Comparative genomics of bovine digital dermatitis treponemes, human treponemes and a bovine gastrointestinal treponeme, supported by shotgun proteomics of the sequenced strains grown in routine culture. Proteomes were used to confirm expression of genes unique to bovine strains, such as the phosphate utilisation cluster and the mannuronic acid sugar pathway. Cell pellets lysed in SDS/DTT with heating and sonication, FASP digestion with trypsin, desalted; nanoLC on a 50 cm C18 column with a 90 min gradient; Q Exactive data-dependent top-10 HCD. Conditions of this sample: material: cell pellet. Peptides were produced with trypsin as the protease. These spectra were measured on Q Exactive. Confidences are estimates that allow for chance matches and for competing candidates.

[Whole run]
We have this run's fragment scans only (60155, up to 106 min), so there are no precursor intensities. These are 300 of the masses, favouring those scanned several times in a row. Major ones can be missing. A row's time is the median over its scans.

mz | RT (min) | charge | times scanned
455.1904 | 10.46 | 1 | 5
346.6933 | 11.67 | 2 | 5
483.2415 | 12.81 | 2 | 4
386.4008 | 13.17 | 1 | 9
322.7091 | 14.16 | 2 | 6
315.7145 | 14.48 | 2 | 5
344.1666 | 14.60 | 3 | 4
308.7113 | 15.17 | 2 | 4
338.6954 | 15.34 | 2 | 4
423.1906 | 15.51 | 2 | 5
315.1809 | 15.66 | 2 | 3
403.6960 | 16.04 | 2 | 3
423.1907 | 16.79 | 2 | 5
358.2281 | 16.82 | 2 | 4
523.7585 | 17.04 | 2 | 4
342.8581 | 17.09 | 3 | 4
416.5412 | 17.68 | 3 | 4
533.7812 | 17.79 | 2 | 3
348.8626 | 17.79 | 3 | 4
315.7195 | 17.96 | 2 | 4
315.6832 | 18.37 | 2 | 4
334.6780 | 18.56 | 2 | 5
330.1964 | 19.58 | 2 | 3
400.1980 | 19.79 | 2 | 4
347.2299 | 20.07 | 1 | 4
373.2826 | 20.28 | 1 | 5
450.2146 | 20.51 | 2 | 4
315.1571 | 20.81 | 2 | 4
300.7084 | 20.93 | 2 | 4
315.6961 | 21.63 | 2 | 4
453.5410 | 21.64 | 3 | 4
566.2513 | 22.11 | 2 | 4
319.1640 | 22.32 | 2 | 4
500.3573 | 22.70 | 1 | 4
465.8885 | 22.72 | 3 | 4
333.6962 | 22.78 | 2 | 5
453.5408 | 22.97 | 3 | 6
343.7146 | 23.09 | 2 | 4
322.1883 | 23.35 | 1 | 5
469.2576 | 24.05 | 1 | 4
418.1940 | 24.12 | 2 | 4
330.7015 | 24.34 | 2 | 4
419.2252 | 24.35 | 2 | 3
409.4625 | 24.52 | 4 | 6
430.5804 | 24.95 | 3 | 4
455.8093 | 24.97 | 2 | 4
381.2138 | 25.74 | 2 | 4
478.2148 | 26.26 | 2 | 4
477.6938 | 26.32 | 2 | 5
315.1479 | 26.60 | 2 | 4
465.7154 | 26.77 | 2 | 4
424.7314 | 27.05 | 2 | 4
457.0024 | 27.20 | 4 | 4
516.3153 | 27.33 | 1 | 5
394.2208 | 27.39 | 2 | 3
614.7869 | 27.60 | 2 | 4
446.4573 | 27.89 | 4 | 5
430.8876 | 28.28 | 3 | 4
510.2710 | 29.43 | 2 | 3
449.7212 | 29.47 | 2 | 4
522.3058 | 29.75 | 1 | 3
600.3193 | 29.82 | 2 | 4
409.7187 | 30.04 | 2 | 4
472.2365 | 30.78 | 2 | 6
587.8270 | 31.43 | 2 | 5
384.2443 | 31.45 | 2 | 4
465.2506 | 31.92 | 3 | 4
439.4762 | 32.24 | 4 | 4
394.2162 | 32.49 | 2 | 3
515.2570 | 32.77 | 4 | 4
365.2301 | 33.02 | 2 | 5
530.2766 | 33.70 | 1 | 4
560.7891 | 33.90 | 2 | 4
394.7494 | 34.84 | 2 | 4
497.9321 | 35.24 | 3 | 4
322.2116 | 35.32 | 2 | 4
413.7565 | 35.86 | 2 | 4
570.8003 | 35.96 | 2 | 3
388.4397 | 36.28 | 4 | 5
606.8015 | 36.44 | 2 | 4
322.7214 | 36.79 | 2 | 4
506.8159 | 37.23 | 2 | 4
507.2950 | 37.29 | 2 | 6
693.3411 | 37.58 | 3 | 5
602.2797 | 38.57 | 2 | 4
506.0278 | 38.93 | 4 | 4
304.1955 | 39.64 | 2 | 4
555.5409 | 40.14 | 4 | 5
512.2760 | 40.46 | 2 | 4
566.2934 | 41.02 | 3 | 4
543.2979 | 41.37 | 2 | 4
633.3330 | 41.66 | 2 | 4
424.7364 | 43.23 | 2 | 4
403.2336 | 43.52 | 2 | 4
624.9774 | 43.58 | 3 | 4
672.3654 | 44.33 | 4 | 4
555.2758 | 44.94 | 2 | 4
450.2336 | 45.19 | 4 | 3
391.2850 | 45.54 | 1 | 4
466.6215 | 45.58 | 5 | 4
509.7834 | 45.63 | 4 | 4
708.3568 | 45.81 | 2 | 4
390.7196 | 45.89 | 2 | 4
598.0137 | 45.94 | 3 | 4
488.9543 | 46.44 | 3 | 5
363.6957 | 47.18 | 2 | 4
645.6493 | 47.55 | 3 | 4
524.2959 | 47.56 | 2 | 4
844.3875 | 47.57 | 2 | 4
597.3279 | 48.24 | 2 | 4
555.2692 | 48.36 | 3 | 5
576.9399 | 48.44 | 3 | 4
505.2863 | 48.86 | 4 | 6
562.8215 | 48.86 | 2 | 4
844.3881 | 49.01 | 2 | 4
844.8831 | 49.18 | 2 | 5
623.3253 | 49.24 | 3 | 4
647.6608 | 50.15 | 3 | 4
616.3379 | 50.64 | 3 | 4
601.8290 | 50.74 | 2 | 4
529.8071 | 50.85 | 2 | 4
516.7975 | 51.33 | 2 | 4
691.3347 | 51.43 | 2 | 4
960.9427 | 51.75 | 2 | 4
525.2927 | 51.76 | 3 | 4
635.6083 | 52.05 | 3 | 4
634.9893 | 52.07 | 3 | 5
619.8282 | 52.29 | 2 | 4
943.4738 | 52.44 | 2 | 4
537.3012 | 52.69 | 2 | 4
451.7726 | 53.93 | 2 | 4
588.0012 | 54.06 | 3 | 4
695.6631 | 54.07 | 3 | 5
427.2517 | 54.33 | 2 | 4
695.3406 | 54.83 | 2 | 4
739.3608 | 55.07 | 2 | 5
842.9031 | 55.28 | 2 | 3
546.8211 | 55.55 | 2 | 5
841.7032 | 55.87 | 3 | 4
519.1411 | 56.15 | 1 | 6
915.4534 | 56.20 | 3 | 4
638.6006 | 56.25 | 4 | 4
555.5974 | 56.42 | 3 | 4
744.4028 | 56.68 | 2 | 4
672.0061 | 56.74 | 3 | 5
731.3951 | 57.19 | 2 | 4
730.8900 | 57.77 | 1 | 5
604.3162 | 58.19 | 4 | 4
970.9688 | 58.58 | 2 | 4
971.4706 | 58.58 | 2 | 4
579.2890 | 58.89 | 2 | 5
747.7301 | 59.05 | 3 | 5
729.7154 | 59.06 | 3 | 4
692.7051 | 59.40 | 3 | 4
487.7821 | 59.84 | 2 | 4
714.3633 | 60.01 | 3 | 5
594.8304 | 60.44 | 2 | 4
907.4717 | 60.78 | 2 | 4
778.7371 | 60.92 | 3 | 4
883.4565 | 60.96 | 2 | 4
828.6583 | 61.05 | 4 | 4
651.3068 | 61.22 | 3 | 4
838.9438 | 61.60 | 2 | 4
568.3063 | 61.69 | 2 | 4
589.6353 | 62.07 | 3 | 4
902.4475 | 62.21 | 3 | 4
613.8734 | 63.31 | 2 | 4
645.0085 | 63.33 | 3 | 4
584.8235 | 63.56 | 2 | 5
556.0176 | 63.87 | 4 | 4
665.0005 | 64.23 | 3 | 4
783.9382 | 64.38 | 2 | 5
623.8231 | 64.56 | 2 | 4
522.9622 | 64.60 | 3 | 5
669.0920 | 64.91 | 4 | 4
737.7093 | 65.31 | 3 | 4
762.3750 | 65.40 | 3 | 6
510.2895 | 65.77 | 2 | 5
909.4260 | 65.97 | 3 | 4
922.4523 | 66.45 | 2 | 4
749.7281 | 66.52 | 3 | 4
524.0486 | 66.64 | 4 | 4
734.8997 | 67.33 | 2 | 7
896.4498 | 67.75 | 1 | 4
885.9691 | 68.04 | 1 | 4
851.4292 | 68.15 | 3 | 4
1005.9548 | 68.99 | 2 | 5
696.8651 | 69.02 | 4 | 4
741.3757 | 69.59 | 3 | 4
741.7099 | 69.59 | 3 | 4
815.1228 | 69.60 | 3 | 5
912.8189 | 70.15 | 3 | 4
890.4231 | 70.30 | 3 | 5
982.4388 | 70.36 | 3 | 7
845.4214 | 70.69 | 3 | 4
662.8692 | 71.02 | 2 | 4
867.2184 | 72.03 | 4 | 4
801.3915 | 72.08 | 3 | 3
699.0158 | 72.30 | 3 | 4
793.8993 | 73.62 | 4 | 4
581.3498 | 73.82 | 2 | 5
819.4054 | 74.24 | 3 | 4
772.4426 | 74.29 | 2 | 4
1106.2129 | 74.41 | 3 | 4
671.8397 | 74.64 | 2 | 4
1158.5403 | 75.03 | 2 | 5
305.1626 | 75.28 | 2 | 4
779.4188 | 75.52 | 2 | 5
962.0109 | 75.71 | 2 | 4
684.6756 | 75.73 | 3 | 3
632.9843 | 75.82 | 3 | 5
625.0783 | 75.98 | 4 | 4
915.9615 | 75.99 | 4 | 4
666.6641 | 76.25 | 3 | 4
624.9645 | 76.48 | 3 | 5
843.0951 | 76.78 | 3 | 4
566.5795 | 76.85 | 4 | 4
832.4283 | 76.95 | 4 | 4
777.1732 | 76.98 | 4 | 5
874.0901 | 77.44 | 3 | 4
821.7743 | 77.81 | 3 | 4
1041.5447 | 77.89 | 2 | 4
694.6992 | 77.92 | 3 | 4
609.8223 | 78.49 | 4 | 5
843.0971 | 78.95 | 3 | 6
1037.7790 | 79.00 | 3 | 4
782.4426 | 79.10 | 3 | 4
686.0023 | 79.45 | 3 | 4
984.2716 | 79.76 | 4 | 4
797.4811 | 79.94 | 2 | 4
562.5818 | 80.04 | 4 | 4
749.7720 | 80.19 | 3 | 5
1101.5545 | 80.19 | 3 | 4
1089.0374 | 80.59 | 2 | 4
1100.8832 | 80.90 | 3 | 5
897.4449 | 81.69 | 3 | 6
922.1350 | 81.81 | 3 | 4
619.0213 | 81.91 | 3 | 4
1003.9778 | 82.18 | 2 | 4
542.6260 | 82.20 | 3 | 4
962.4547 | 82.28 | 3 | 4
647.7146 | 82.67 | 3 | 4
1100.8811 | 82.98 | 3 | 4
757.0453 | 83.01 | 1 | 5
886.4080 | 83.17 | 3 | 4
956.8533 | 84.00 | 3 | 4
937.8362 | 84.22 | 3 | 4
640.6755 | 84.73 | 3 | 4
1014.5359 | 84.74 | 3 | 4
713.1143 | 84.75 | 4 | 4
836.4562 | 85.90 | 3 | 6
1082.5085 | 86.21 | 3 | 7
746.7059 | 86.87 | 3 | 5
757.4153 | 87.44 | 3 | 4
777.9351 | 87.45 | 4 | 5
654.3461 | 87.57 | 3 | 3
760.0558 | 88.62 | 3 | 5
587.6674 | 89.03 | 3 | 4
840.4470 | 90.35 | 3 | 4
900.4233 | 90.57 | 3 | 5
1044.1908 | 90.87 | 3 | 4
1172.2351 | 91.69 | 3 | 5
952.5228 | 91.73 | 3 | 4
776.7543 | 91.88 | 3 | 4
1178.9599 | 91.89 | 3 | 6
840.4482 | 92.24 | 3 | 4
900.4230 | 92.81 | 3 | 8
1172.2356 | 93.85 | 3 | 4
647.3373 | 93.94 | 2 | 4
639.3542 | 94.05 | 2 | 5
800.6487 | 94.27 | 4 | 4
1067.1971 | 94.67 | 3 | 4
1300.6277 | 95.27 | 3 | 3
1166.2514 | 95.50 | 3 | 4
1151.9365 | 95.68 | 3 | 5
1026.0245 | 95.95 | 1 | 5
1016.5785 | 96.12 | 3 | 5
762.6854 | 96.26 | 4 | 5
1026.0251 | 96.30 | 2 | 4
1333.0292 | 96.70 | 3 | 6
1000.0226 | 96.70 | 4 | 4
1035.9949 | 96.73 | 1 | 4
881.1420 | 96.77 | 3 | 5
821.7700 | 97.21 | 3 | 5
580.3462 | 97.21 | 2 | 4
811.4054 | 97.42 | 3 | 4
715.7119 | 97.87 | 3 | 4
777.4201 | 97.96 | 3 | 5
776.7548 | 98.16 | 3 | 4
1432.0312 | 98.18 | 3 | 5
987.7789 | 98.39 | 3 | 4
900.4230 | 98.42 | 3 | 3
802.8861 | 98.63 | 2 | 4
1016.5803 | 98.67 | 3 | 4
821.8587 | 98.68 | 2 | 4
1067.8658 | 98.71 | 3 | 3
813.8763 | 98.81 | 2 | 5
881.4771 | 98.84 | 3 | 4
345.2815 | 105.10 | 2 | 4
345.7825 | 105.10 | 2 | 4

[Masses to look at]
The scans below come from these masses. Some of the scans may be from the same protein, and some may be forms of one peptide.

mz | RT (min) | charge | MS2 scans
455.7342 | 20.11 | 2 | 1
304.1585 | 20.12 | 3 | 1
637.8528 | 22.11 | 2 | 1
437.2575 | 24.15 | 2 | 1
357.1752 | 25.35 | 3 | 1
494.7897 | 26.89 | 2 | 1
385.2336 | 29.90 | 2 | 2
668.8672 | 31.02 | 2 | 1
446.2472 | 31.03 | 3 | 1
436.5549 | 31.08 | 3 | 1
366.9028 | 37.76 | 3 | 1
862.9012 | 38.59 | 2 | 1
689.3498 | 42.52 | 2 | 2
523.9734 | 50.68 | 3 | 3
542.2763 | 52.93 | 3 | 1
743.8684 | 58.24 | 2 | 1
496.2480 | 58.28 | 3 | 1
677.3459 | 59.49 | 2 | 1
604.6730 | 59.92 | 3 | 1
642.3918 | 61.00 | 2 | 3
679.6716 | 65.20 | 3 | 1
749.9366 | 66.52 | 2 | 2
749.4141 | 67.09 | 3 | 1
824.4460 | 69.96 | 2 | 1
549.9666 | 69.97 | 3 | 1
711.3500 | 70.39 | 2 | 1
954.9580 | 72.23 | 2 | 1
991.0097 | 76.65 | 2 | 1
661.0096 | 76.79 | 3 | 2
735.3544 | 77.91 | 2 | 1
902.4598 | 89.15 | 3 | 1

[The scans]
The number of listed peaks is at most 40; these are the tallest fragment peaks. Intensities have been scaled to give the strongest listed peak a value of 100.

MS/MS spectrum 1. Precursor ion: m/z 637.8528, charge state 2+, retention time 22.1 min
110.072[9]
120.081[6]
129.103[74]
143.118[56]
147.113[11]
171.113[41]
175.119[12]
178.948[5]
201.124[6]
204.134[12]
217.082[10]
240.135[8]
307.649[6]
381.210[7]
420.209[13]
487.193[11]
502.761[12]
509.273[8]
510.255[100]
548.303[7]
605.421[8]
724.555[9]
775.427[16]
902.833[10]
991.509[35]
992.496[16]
Best match: AVISEVQKSEGK
Chance of being right: 99%
Not ruled out: n/a
Annotated peaks:
129.103 y1-H2O+
143.118 a2+
147.113 y1+
171.113 b2+
204.134 y2+
420.209 y4+
548.303 y5+
775.427 y7+
991.509 y9+

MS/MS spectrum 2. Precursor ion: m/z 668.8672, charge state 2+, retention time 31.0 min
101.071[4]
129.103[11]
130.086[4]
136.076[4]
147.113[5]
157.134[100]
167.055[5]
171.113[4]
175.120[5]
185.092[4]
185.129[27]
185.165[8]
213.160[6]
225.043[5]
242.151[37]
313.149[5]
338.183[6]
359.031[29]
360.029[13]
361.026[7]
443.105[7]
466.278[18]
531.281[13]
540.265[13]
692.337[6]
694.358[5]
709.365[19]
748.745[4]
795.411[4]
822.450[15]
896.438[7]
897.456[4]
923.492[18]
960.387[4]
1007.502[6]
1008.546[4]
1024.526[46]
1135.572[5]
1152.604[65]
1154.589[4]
Best match: AIGATTLNEYRK
Chance of being right: 99%
Not ruled out: n/a
Annotated peaks:
129.103 y1-H2O+
130.086 y1-NH3+
136.076 immonium Y
147.113 y1+
157.134 a2+
171.113 internal IG
185.129 b2+
242.151 b3+
466.278 y3+
692.337 y5-NH3+
709.365 y5+
822.450 y6+
923.492 y7+
1135.572 y10-NH3+
1152.604 y10+

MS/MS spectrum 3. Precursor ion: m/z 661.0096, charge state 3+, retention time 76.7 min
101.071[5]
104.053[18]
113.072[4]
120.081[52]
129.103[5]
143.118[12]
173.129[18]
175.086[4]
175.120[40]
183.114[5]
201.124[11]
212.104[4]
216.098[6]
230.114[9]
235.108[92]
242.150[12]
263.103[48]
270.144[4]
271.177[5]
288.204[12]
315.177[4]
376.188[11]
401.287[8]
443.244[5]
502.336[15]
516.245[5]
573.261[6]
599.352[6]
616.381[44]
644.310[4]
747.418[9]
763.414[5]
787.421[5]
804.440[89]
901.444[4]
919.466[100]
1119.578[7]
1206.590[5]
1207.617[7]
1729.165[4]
Best match: DFIQTGISSIDGMNTLIR
Chance of being right: 99%
Not ruled out: n/a
Annotated peaks:
101.071 immonium Q
104.053 immonium M
120.081 immonium F
173.129 internal IS-CO
175.120 y1+
183.114 internal IS-H2O
201.124 internal IS
212.104 internal QT-H2O
216.098 internal NT
230.114 internal QT
235.108 a2+
242.150 internal IQ
263.103 b2+
271.177 y2-NH3+
288.204 y2+
376.188 b3+
401.287 y3+
502.336 y4+
599.352 y5-NH3+
616.381 y5+
644.310 b6-H2O+
747.418 y6+
787.421 y7-NH3+
804.440 y7+
919.466 y8+
1119.578 y10+

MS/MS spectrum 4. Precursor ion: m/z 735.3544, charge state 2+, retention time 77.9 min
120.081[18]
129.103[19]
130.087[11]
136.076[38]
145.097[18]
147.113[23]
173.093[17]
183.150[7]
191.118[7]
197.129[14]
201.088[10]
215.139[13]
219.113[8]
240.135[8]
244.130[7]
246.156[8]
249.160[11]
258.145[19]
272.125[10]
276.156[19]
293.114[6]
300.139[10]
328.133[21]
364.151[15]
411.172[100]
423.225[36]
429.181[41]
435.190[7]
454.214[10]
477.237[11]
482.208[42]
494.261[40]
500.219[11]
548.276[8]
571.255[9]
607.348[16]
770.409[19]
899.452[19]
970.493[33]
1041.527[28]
Best match: C[+39.9949]ALTAAEYLAFEK
Chance of being right: 70%
Not ruled out: anything else (prob. 30%)
Annotated peaks:
120.081 immonium F
129.103 y1-H2O+
130.087 y1-NH3+
136.076 immonium Y
145.097 internal TA-CO
147.113 y1+
173.093 internal TA
191.118 internal AF-CO
197.129 internal LT-H2O
201.088 internal AE
215.139 internal LT
219.113 internal AF
244.130 internal TAA
258.145 y2-H2O+
272.125 internal AAE
276.156 y2+
293.114 internal EY
300.139 a3+
328.133 b3+
364.151 internal AEY
411.172 b4-H2O+
423.225 y3+
429.181 b4+
435.190 internal AAEY
477.237 y4-NH3+
482.208 b5-H2O+
494.261 y4+
500.219 b5+
571.255 b6+
607.348 y5+
770.409 y6+
899.452 y7+
970.493 y8+
1041.527 y9+

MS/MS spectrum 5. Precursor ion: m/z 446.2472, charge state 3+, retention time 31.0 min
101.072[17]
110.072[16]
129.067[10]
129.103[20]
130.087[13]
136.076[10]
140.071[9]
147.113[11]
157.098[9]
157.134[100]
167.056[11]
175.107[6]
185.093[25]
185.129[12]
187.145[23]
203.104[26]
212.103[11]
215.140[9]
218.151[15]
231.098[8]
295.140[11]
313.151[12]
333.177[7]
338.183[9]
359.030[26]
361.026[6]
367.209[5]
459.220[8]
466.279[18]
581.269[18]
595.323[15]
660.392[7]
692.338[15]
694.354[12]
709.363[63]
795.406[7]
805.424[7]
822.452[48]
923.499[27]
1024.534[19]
The same neutral mass as scan 2, in a different charge state and at about the same time. The peaks in common include scan 2's b2+, y1+, y3+, y5+, y6+ and y7+.
Best match: AIGATTLNEYRK
Chance of being right: 99%
Not ruled out: n/a
Annotated peaks:
101.072 internal GA-CO
129.067 internal GA
129.103 y1-H2O+
130.087 y1-NH3+
136.076 immonium Y
147.113 y1+
157.134 a2+
175.107 internal TT-CO
185.093 internal TT-H2O
185.129 b2+
187.145 internal TL-CO
203.104 internal TT
215.140 internal TL
466.279 y3+
595.323 y4+
692.338 y5-NH3+
709.363 y5+
805.424 y6-NH3+
822.452 y6+
923.499 y7+
1024.534 y8+

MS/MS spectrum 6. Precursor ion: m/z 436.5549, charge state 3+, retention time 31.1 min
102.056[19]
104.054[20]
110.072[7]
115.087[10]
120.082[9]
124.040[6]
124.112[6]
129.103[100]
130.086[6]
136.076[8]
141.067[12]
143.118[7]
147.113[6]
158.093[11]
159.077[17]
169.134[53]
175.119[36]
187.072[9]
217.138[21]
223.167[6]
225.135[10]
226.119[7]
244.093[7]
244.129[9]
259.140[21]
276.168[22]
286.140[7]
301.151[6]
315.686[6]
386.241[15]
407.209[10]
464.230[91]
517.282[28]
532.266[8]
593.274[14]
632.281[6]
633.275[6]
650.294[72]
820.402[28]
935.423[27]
Best match: LMKDGIGEGMTR
Chance of being right: 99%
Not ruled out: n/a
Annotated peaks:
102.056 immonium E
104.054 immonium M
158.093 y1-NH3+
159.077 internal GE-CO
175.119 y1+
187.072 internal GE
217.138 a2+
244.093 internal GEG
244.129 internal KD
259.140 y2-NH3+
276.168 y2+
286.140 internal DGI
301.151 internal KDG
407.209 y3+
464.230 y4+
532.266 y10++
593.274 y5+
632.281 y6-H2O+
650.294 y6+
820.402 y8+
935.423 y9+

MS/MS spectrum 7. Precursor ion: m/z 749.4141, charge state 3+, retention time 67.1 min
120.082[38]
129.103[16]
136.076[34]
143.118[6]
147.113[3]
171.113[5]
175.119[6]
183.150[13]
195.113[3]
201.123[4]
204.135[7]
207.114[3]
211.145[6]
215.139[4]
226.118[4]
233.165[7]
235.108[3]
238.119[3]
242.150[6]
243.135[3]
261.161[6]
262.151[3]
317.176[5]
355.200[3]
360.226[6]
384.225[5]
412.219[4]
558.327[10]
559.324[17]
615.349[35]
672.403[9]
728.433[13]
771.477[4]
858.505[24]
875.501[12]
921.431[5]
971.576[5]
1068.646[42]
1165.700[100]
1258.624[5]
Best match: AGLSDANKPLGSFLFLGPTGVGK
Chance of being right: 90%
Not ruled out: n/a
Annotated peaks:
120.082 immonium F
129.103 y1-H2O+
147.113 y1+
204.135 y2+
242.150 b3+
355.200 internal PLGS
360.226 y4+
412.219 internal PTGVG
558.327 y6+
559.324 y11-H2O++
615.349 y7+
728.433 y8+
875.501 y9+
Likely also present: GIYPPISVLPSLSR, 2+, precursor 749.94. Ions: b2+ 171.113, y1+ 175.119, y2+ 262.151, y6+ 672.403, y7+ 771.477, y8+ 858.505, y10+ 1068.646, y11+ 1165.700

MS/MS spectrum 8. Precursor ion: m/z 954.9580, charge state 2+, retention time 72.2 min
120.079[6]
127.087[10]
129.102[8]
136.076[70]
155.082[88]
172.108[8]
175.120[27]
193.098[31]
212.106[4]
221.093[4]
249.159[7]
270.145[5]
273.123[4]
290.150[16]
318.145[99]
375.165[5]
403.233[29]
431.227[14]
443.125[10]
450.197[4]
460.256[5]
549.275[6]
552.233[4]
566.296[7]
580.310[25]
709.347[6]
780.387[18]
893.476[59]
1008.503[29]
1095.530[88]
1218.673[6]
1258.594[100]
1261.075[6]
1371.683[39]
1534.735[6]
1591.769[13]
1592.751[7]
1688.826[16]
Best match: GYPGYLYSDLAELYER
Chance of being right: 99%
Not ruled out: n/a
Annotated peaks:
127.087 internal PG-CO
136.076 immonium Y
155.082 internal PG
175.120 y1+
193.098 a2+
221.093 b2+
290.150 a3+
318.145 b3+
375.165 b4+
431.227 internal PGYL
450.197 y3-NH3+
580.310 y4+
709.347 y5+
780.387 y6+
893.476 y7+
1008.503 y8+
1095.530 y9+
1258.594 y10+
1371.683 y11+
1534.735 y12+
1591.769 y13+
1688.826 y14+

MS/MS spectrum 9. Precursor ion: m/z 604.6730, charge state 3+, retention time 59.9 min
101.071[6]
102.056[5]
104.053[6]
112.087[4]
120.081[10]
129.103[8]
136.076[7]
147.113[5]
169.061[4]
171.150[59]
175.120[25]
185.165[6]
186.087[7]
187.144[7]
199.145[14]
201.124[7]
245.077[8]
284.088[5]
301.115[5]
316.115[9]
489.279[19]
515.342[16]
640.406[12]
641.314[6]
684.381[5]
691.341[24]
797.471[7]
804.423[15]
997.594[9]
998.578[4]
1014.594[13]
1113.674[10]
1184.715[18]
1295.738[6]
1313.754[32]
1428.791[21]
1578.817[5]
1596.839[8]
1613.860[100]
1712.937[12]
Best match: VVGQDEAVTVIADAIRR
Chance of being right: 99%
Not ruled out: n/a
Annotated peaks:
101.071 immonium Q
102.056 immonium E
112.087 immonium R-NH3
171.150 a2+
175.120 y1+
186.087 internal GQ
199.145 b2+
201.124 internal VT
245.077 internal DE
301.115 internal GQD
316.115 internal DEA
515.342 y4+
684.381 y6-NH3+
797.471 y7-NH3+
997.594 y9-NH3+
1014.594 y9+
1113.674 y10+
1184.715 y11+
1295.738 y12-H2O+
1313.754 y12+
1428.791 y13+
1596.839 y15-NH3+
1613.860 y15+
1712.937 y16+

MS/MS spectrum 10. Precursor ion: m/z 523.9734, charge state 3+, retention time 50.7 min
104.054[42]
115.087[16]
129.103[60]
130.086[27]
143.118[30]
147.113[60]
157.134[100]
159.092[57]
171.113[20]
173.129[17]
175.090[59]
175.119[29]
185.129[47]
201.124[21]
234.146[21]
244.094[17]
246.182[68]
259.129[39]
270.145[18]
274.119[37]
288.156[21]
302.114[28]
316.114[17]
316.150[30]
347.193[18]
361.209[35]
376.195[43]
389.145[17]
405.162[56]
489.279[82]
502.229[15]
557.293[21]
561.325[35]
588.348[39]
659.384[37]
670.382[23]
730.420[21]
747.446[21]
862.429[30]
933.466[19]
Best match: IKDEALVAAAVLSNR
Chance of being right: 99%
Not ruled out: n/a
Annotated peaks:
175.119 y1+
270.145 b5-H2O++
316.114 internal DEA
376.195 y3+
489.279 y4+
557.293 b5+
588.348 y5+
659.384 y6+
670.382 b6+
730.420 y7+
Likely also present: LADWSIDVK, 2+, precursor 523.78. Ions: y1+ 147.113, b2+ 185.129, y2+ 246.182, y3+ 361.209, y5+ 561.325, y7+ 862.429, y8+ 933.466

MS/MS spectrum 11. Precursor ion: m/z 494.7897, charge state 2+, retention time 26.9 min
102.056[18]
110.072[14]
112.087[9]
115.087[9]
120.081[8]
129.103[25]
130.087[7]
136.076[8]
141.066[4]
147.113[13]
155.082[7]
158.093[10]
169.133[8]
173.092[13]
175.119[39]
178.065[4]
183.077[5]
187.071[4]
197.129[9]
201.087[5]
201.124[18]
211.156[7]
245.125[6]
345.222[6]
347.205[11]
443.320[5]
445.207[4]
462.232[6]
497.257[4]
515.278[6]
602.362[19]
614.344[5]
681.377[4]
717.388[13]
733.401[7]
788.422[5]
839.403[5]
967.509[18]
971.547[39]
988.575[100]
Best match: RVMQVLSR
Chance of being right: 99%
Not ruled out: n/a
Annotated peaks:
112.087 immonium R-NH3
158.093 y1-NH3+
175.119 y1+
245.125 y2-NH3+
515.278 b4+
602.362 y5+
614.344 b5+
733.401 y6+
988.575 precursor+

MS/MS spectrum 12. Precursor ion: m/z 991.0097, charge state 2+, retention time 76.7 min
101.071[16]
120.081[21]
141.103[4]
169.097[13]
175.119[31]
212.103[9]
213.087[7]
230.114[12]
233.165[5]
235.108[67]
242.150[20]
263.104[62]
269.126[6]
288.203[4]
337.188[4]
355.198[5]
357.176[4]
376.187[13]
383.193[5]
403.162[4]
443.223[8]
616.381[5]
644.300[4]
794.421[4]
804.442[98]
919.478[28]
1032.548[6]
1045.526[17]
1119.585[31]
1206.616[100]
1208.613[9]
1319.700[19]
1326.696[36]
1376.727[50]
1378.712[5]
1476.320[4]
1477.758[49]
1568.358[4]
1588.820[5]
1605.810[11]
Same neutral mass as scan 3, in a different charge state and at about the same time. Recurring here: that scan's b2+, b3+, y1+, y2+, y5+, y7+, y8+ and y10+.
Best match: DFIQTGISSIDGMNTLIR
Chance of being right: 99%
Not ruled out: n/a
Annotated peaks:
101.071 immonium Q
120.081 immonium F
175.119 y1+
212.103 internal QT-H2O
230.114 internal QT
235.108 a2+
242.150 internal IQ
263.104 b2+
288.203 y2+
376.187 b3+
616.381 y5+
644.300 b6-H2O+
794.421 y15-H2O++
804.442 y7+
919.478 y8+
1032.548 y9+
1045.526 b10-NH3+
1119.585 y10+
1206.616 y11+
1319.700 y12+
1376.727 y13+
1477.758 y14+
1588.820 y15-NH3+
1605.810 y15+

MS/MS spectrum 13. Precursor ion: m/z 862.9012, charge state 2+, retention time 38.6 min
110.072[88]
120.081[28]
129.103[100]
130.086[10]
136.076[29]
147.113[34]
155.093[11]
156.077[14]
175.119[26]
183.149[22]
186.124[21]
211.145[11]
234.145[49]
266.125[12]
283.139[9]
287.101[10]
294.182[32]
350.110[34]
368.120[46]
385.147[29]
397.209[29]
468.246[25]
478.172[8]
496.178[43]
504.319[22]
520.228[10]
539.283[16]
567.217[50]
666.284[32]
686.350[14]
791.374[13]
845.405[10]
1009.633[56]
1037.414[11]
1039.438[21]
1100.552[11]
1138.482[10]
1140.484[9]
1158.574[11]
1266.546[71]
Best match: DDHQAVSSQAFAAYSK
Chance of being right: 99%
Not ruled out: n/a
Annotated peaks:
110.072 immonium H
120.081 immonium F
129.103 y1-H2O+
130.086 y1-NH3+
136.076 immonium Y
147.113 y1+
234.145 y2+
266.125 internal HQ
350.110 b3-H2O+
368.120 b3+
397.209 y3+
468.246 y4+
478.172 b4-H2O+
496.178 b4+
520.228 b10++
539.283 y5+
567.217 b5+
666.284 b6+
686.350 y6+
1039.438 b10+
1158.574 y11+

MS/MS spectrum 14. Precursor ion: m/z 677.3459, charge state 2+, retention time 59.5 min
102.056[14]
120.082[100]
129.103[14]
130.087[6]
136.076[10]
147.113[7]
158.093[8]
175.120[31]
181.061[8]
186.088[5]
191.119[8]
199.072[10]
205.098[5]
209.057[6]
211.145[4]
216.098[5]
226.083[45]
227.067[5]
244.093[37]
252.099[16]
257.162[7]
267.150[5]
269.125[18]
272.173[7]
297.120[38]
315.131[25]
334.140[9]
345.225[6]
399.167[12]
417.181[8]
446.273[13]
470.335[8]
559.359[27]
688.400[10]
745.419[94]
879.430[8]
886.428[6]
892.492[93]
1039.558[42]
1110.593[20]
Best match: ENAFFGEITAVR
Chance of being right: 99%
Not ruled out: n/a
Annotated peaks:
102.056 a1+
120.082 immonium F
158.093 y1-NH3+
175.120 y1+
186.088 internal NA
205.098 internal FG
216.098 a2+
226.083 b2-H2O+
227.067 b2-NH3+
244.093 b2+
257.162 y2-NH3+
297.120 b3-H2O+
315.131 b3+
334.140 internal FGE
345.225 y3+
446.273 y4+
559.359 y5+
688.400 y6+
745.419 y7+
892.492 y8+
1039.558 y9+
1110.593 y10+

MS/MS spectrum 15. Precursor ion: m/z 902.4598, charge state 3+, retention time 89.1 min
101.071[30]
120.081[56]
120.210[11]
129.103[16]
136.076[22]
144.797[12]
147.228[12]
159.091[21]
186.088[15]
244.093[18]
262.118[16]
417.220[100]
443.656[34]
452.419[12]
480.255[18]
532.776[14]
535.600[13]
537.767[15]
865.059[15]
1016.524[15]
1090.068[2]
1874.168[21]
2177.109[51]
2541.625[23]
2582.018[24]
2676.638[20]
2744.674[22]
Best match: ANQDVFNIFLQILDDGRLTDGQGR
Chance of being right: 60%
Not ruled out: anything else (prob. 40%)
Annotated peaks:
101.071 immonium Q
120.081 immonium F
186.088 b2+
417.220 y4+
480.255 y9++
537.767 y10++

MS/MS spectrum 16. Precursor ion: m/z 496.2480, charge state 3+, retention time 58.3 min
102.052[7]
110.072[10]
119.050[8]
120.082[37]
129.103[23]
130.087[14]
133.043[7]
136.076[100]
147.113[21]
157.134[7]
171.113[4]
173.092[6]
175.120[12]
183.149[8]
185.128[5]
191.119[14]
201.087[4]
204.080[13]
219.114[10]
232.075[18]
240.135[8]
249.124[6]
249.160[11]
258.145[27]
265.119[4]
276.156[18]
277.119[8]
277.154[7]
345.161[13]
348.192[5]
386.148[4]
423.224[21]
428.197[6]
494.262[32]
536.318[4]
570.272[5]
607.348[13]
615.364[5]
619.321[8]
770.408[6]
Best match: C[+57.0215]ALTAAEYLAFEK
Chance of being right: 99%
Not ruled out: n/a
Annotated peaks:
120.082 immonium F
129.103 y1-H2O+
130.087 y1-NH3+
133.043 a1+
136.076 immonium Y
147.113 y1+
157.134 internal AL-CO
173.092 internal TA
185.128 internal AL
191.119 internal AF-CO
201.087 internal AE
204.080 a2+
219.114 internal AF
232.075 b2+
249.124 internal FE-CO
249.160 internal YL-CO
258.145 y2-H2O+
276.156 y2+
277.119 internal FE
277.154 internal YL
345.161 b3+
348.192 internal YLA
423.224 y3+
428.197 b4-H2O+
494.262 y4+
570.272 b6-H2O+
607.348 y5+
770.408 y6+

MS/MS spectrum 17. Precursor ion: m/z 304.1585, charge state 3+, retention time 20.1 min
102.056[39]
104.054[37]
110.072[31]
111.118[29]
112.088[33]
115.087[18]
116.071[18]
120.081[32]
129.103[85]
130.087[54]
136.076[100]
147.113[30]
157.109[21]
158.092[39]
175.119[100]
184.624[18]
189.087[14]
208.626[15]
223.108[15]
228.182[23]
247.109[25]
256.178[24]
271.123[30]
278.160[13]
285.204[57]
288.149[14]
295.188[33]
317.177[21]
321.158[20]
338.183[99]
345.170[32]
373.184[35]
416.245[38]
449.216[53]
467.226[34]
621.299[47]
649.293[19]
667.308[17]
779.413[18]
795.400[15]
Best match: MRGVEYR
Chance of being right: 99%
Not ruled out: n/a
Annotated peaks:
102.056 immonium E
104.054 immonium M
112.088 immonium R-NH3
136.076 immonium Y
157.109 y1-H2O+
158.092 y1-NH3+
175.119 y1+
271.123 b2-NH3+
288.149 b2+
317.177 a3+
321.158 y2-NH3+
338.183 y2+
345.170 b3+
449.216 y3-H2O+
467.226 y3+
779.413 y6+

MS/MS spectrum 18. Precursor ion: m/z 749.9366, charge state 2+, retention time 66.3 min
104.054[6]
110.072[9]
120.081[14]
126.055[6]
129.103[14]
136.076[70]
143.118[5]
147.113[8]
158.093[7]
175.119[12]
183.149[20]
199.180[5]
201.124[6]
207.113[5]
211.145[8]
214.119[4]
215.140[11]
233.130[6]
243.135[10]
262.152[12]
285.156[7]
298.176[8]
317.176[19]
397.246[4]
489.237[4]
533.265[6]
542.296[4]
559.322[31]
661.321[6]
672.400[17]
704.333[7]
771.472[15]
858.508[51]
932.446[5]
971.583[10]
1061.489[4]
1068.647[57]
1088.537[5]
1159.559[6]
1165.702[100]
Best match: GIYPPISVLPSLSR
Chance of being right: 99%
Not ruled out: n/a
Annotated peaks:
136.076 immonium Y
143.118 a2+
158.093 y1-NH3+
175.119 y1+
183.149 internal PI-CO
201.124 internal IS
211.145 internal PI
262.152 y2+
298.176 internal PIS
397.246 internal PISV
542.296 y5-NH3+
559.322 y5+
672.400 y6+
771.472 y7+
858.508 y8+
971.583 y9+
1068.647 y10+
1165.702 y11+

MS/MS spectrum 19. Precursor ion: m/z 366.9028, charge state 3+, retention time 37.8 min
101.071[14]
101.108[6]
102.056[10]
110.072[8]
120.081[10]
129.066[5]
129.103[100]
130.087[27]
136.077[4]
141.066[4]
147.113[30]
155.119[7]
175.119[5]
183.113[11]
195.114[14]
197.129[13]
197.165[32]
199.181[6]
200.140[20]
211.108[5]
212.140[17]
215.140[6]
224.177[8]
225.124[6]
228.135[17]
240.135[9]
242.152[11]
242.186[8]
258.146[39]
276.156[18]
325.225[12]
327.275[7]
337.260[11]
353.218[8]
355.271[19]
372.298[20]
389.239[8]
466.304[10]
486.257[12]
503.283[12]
Best match: KILQLNIEK
Chance of being right: 99%
Not ruled out: n/a
Annotated peaks:
101.071 immonium Q
101.108 a1+
102.056 immonium E
129.103 y1-H2O+
130.087 y1-NH3+
147.113 y1+
224.177 b2-H2O+
242.186 b2+
258.146 y2-H2O+
276.156 y2+
327.275 a3+
337.260 b3-H2O+
355.271 b3+
389.239 y3+
466.304 b4-NH3+
486.257 y4-NH3+
503.283 y4+

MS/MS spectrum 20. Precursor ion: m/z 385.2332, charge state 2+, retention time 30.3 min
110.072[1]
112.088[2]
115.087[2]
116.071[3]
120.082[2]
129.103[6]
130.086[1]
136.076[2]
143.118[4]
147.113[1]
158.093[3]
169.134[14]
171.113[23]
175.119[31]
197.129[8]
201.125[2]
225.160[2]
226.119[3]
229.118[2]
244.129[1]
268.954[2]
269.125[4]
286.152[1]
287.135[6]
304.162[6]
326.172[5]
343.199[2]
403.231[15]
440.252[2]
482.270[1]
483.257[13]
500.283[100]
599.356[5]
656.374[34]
Best match: IGVPVER
Chance of being right: 99%
Not ruled out: n/a
Annotated peaks:
112.088 immonium R-NH3
143.118 a2+
158.093 y1-NH3+
169.134 internal VP-CO
171.113 b2+
175.119 y1+
197.129 internal VP
201.125 internal VE-CO
229.118 internal VE
286.152 y2-H2O+
287.135 y2-NH3+
304.162 y2+
326.172 internal PVE
403.231 y3+
482.270 y4-H2O+
483.257 y4-NH3+
500.283 y4+
599.356 y5+
656.374 y6+

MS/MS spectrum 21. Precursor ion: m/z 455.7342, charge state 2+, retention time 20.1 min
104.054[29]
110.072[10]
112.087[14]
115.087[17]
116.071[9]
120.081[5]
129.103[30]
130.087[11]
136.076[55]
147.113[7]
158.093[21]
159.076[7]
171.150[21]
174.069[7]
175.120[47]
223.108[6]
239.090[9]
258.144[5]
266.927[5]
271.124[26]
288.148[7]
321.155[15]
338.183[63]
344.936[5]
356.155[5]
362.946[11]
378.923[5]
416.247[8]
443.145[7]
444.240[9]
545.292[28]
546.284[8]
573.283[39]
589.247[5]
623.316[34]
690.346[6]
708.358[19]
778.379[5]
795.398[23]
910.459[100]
The same neutral mass as scan 17, at another charge and at about the same time. The peaks in common include that scan's b2+, y1+ and y2+.
Best match: MRGVEYR
Chance of being right: 95%
Not ruled out: n/a
Annotated peaks:
104.054 immonium M
112.087 immonium R-NH3
136.076 immonium Y
158.093 y1-NH3+
175.120 y1+
271.124 b2-NH3+
288.148 b2+
321.155 y2-NH3+
338.183 y2+
416.247 a4+
444.240 b4+
545.292 a5+
573.283 b5+
623.316 y5+
910.459 precursor+

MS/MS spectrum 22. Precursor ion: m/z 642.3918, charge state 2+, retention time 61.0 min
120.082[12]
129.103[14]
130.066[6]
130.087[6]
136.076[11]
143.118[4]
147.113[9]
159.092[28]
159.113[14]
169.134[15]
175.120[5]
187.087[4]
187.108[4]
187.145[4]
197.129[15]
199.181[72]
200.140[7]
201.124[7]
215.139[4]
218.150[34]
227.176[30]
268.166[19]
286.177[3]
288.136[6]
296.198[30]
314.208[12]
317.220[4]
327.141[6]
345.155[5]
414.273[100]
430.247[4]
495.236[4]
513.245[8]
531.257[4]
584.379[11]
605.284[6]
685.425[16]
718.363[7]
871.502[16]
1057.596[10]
Best match: IISVWTGIPVAK
Chance of being right: 99%
Not ruled out: n/a
Annotated peaks:
129.103 y1-H2O+
130.087 y1-NH3+
147.113 y1+
159.092 immonium W
159.113 internal SV-CO
169.134 internal PV-CO
187.108 internal SV
197.129 internal PV
199.181 a2+
200.140 y2-H2O+
201.124 y2-NH3+
218.150 y2+
227.176 b2+
268.166 internal GIP
288.136 internal WT
296.198 b3-H2O+
314.208 b3+
317.220 y3+
345.155 internal WTG
414.273 y4+
584.379 y6+
685.425 y7+
871.502 y8+

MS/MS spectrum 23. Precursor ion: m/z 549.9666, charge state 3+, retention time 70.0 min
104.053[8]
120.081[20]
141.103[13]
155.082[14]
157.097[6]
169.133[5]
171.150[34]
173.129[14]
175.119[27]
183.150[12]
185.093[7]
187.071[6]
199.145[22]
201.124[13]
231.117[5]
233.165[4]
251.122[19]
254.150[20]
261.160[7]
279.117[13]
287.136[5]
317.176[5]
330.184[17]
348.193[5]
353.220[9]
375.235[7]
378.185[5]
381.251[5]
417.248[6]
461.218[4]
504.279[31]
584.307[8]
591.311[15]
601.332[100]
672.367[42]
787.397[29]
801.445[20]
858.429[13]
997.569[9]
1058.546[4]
Best match: VVMFLSLADAPSIER
Chance of being right: 99%
Not ruled out: n/a
Annotated peaks:
104.053 immonium M
120.081 immonium F
157.097 internal PS-CO
171.150 a2+
173.129 internal LS-CO
175.119 y1+
185.093 internal PS
187.071 internal AD
199.145 b2+
201.124 internal LS
231.117 internal VM
233.165 internal FL-CO
251.122 internal MF-CO
261.160 internal FL
279.117 internal MF
287.136 y2-NH3+
330.184 b3+
348.193 internal FLS
378.185 internal VMF
417.248 y3+
504.279 y4+
584.307 y5-NH3+
601.332 y5+
672.367 y6+
787.397 y7+
858.429 y8+
1058.546 y10+
Likely also present: LWPGVVPVPITDSIR, 3+, precursor 550.32. Ions: y3+ 375.235, y5+ 591.311, y7+ 801.445, y9+ 997.569

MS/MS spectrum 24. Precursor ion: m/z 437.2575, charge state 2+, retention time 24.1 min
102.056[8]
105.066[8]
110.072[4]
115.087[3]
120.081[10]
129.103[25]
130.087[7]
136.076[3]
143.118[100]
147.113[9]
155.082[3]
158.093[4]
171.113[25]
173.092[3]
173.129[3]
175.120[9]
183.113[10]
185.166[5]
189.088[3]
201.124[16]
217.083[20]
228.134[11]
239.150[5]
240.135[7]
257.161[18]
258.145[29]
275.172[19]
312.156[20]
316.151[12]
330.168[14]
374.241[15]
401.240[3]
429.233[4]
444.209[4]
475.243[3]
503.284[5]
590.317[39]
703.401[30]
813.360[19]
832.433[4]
Compared with scan 1, the neutral mass is about 401.19 Da lighter. Shared peaks include scan 1's b2+ and y1+. Moved by the same mass: scan 1's y7+ to 374.241 (y3+ here), y9+ to 590.317 (y5+ here).
Best match: AVISEVQK
Chance of being right: 99%
Not ruled out: n/a
Annotated peaks:
102.056 immonium E
129.103 y1-H2O+
130.087 y1-NH3+
143.118 a2+
147.113 y1+
171.113 b2+
173.129 internal IS-CO
183.113 internal IS-H2O
189.088 internal SE-CO
201.124 internal IS
217.083 internal SE
228.134 internal VQ
257.161 y2-H2O+
258.145 y2-NH3+
275.172 y2+
312.156 internal ISE-H2O
316.151 internal SEV
330.168 internal ISE
374.241 y3+
429.233 internal VISE
444.209 internal SEVQ
503.284 y4+
590.317 y5+
703.401 y6+

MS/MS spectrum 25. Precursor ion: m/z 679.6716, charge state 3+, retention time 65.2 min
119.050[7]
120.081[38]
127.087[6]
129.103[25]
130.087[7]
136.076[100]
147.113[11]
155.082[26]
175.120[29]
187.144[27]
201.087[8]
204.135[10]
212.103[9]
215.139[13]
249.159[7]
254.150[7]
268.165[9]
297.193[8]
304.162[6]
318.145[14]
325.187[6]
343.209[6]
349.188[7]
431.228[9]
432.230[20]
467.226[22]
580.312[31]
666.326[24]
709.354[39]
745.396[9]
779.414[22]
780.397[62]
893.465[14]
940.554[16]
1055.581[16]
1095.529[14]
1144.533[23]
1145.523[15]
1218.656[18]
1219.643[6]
Against scan 8, the neutral mass is about 128.09 Da heavier. Shared peaks include that scan's y1+, y4+, y5+, y6+ and y9+. Moved by the same mass: that scan's b2+ to 349.188 (b3+ here).
Best match: KGYPGYLYSDLAELYER
Chance of being right: 99%
Not ruled out: n/a
Annotated peaks:
127.087 internal PG-CO
136.076 immonium Y
155.082 internal PG
175.120 y1+
201.087 internal AE
304.162 y2+
318.145 internal GYP
349.188 b3+
431.228 internal PGYL
467.226 y3+
580.312 y4+
666.326 b6+
709.354 y5+
779.414 b7+
780.397 y6+
1095.529 y9+
1144.533 b10+

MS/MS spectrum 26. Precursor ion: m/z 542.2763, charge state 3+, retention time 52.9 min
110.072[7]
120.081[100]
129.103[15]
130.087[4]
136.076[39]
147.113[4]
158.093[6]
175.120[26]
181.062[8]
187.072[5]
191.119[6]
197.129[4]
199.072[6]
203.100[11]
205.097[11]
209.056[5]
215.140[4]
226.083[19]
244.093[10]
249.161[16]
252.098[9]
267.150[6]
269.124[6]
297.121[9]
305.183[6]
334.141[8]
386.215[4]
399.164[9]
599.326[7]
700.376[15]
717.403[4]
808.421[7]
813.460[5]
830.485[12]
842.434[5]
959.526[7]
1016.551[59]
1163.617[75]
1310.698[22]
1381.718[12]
Compared with scan 14, the neutral mass is about 271.13 Da heavier. The peaks in common include scan 14's b2+ and y1+. Shifted by that mass: scan 14's y4+ to 717.403 (y6+ here), y5+ to 830.485 (y7+ here), y6+ to 959.526 (y8+ here), y7+ to 1016.551 (y9+ here), y8+ to 1163.617 (y10+ here).
Best match: ENAFFGEITAVRDR
Chance of being right: 99%
Not ruled out: n/a
Annotated peaks:
120.081 immonium F
158.093 y1-NH3+
175.120 y1+
187.072 internal GE
197.129 internal IT-H2O
205.097 internal FG
215.140 internal IT
226.083 b2-H2O+
244.093 b2+
297.121 b3-H2O+
334.141 internal FGE
599.326 y5-NH3+
700.376 y6-NH3+
717.403 y6+
813.460 y7-NH3+
830.485 y7+
959.526 y8+
1016.551 y9+
1163.617 y10+
1310.698 y11+
1381.718 y12+

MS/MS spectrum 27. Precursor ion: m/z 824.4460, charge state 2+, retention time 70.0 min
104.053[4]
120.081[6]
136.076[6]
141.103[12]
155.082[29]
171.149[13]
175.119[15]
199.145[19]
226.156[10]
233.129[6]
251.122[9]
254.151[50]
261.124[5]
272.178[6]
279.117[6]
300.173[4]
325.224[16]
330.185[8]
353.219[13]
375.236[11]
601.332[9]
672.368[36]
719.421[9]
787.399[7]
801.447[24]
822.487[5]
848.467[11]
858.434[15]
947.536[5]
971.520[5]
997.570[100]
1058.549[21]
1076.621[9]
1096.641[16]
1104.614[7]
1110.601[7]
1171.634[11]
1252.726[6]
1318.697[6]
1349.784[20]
Same neutral mass as scan 23, at another charge and at about the same time. Shared peaks include scan 23's b2+, b3+, y1+, y5+, y6+, y7+, y8+ and y10+.
Best match: VVMFLSLADAPSIER
Chance of being right: 99%
Not ruled out: n/a
Annotated peaks:
104.053 immonium M
120.081 immonium F
171.149 a2+
175.119 y1+
199.145 b2+
330.185 b3+
601.332 y5+
672.368 y6+
787.399 y7+
858.434 y8+
971.520 y9+
1058.549 y10+
1171.634 y11+
1318.697 y12+
Likely also present: LWPGVVPVPITDSIR, 2+, precursor 824.98. Ions: b2+ 300.173, y3+ 375.236, y7+ 801.447, y9+ 997.570, y10+ 1096.641, y12+ 1252.726, y13+ 1349.784

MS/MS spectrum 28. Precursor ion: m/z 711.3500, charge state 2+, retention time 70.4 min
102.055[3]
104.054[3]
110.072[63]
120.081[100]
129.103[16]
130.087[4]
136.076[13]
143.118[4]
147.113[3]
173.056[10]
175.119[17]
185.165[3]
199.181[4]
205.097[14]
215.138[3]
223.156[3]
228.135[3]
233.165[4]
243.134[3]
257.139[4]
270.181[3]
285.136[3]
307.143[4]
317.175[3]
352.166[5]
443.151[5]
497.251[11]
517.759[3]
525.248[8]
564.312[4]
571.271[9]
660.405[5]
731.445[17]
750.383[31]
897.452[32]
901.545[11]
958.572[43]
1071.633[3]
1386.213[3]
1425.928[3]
Best match: [-17.0265]-QYLHFGELFER
Chance of being right: 95%
Not ruled out: n/a
Annotated peaks:
102.055 immonium E
110.072 immonium H
120.081 immonium F
136.076 immonium Y
175.119 y1+
215.138 internal EL-CO
243.134 internal EL
257.139 internal HF-CO
285.136 internal HF
497.251 a4+
517.759 y8++
525.248 b4+
564.312 y4+
750.383 y6+
897.452 y7+
Likely also present: FGFIGGIAGTIITR, 2+, precursor 711.91. Ions: b2+ 205.097, b3+ 352.166, y6+ 660.405, y7+ 731.445, y9+ 901.545, y10+ 958.572

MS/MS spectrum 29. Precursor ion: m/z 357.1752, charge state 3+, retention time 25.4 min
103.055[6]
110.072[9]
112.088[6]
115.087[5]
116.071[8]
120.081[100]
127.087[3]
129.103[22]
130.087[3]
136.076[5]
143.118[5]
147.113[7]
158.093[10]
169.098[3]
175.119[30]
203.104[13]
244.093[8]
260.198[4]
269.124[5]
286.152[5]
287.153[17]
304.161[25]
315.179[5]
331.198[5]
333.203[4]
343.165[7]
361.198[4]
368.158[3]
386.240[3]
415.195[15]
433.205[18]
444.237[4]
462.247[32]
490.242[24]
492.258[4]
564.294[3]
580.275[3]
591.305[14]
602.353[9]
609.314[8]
Best match: FRGEFEER
Chance of being right: 99%
Not ruled out: n/a
Annotated peaks:
112.088 immonium R-NH3
120.081 immonium F
158.093 y1-NH3+
175.119 y1+
286.152 y2-H2O+
287.153 b2-NH3+
304.161 y2+
333.203 a3+
361.198 b3+
415.195 y3-H2O+
433.205 y3+
462.247 a4+
490.242 b4+
580.275 y4+

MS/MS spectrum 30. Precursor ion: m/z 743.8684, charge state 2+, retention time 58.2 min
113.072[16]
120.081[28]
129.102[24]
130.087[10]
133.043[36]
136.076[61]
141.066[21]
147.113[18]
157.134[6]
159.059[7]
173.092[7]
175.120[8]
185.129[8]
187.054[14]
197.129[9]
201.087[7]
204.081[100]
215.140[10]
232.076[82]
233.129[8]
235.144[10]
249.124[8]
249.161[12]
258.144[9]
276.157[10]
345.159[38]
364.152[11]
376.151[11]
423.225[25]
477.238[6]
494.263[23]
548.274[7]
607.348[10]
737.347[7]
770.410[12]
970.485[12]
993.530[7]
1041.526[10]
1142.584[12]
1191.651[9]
Same neutral mass as scan 16, at another charge and at about the same time. Recurring here: scan 16's b2+, b3+, y1+, y2+, y3+, y4+, y5+ and y6+.
Best match: C[+57.0215]ALTAAEYLAFEK
Chance of being right: 99%
Not ruled out: n/a
Annotated peaks:
120.081 immonium F
129.102 y1-H2O+
130.087 y1-NH3+
133.043 a1+
136.076 immonium Y
147.113 y1+
157.134 internal AL-CO
173.092 internal TA
185.129 internal AL
197.129 internal LT-H2O
201.087 internal AE
204.081 a2+
215.140 internal LT
232.076 b2+
258.144 y2-H2O+
276.157 y2+
345.159 b3+
364.152 internal AEY
423.225 y3+
477.238 y4-NH3+
494.263 y4+
607.348 y5+
770.410 y6+
970.485 y8+
1041.526 y9+
1142.584 y10+

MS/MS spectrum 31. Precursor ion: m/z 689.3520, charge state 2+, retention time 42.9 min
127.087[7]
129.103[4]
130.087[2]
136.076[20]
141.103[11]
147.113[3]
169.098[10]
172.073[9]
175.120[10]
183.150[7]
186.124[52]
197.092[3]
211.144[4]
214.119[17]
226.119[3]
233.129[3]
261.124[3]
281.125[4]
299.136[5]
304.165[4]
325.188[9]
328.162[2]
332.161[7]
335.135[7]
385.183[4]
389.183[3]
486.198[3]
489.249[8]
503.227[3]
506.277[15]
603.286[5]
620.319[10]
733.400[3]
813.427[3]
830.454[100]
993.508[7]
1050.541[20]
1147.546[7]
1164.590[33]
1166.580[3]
Best match: NVNGYPINPYAR
Chance of being right: 99%
Not ruled out: n/a
Annotated peaks:
136.076 immonium Y
172.073 internal NG
175.120 y1+
183.150 internal PI-CO
186.124 a2+
197.092 b2-NH3+
211.144 internal PI
214.119 b2+
233.129 internal YP-CO
261.124 internal YP
325.188 internal PIN
328.162 b3+
332.161 internal PYA
335.135 internal NGY
385.183 b4+
489.249 y4-NH3+
506.277 y4+
603.286 y5-NH3+
620.319 y5+
733.400 y6+
813.427 y7-NH3+
830.454 y7+
993.508 y8+
1050.541 y9+
1147.546 y10-NH3+
1164.590 y10+

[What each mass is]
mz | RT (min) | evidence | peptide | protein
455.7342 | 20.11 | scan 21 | MRGVEYR | atpB
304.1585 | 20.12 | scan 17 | MRGVEYR | atpB
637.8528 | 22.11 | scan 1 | AVISEVQKSEGK | clpB
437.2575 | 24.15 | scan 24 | AVISEVQK | clpB
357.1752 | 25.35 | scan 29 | FRGEFEER | clpB
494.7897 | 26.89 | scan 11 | RVMQVLSR | clpB
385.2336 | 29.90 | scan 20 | IGVPVER | clpB
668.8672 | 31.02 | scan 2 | AIGATTLNEYRK | clpB
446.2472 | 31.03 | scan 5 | AIGATTLNEYRK | clpB
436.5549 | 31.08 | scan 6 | LMKDGIGEGMTR | atpB
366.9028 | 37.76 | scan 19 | KILQLNIEK | clpB
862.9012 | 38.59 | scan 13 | DDHQAVSSQAFAAYSK | atpB
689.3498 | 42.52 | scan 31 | NVNGYPINPYAR | atpB
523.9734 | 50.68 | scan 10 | IKDEALVAAAVLSNR | clpB
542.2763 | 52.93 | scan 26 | ENAFFGEITAVRDR | atpB
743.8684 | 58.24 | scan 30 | C[+57.0215]ALTAAEYLAFEK | atpB
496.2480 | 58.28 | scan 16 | C[+57.0215]ALTAAEYLAFEK | atpB
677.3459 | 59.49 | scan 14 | ENAFFGEITAVR | atpB
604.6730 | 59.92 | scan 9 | VVGQDEAVTVIADAIRR | clpB
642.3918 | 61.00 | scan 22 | IISVWTGIPVAK | clpB
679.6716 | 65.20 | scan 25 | KGYPGYLYSDLAELYER | atpB
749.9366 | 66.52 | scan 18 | GIYPPISVLPSLSR | atpB
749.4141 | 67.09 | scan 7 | AGLSDANKPLGSFLFLGPTGVGK | clpB
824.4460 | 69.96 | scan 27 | VVMFLSLADAPSIER | atpB
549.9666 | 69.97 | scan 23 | VVMFLSLADAPSIER | atpB
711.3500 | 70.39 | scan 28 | [-17.0265]-QYLHFGELFER | atpB
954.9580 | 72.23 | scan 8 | GYPGYLYSDLAELYER | atpB
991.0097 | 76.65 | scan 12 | DFIQTGISSIDGMNTLIR | atpB
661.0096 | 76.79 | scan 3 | DFIQTGISSIDGMNTLIR | atpB
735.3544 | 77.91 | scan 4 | C[+39.9949]ALTAAEYLAFEK (uncertain) | atpB, if the peptide is right
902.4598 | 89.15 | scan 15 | ANQDVFNIFLQILDDGRLTDGQGR (uncertain) | clpB, if the peptide is right

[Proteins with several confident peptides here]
- Scans 1, 2, 5, 7, 9, 10, 11, 19, 20, 22, 24 and 29: 11 peptides of Chaperone protein ClpB (clpB, A0AAE6ITN5, Treponema phagedenis). These scans cover residues 53-59, 189-196, 251-258, 261-272, 310-321, 365-379, 418-426, 543-554, 574-590 and 593-615 of its 860 residues. Scan 15 may belong here too.
- Scans 3, 6, 8, 12, 13, 14, 16, 17, 18, 21, 23, 25, 26, 27, 28, 30 and 31: 13 peptides of V-type ATP synthase beta chain (atpB, A0A0B7GQB5, Treponema phagedenis). These scans cover residues 1-7, 23-36, 111-122, 127-144, 208-222, 228-240, 272-288, 338-379 and 401-411 of its 481 residues. Scan 4 may belong here too.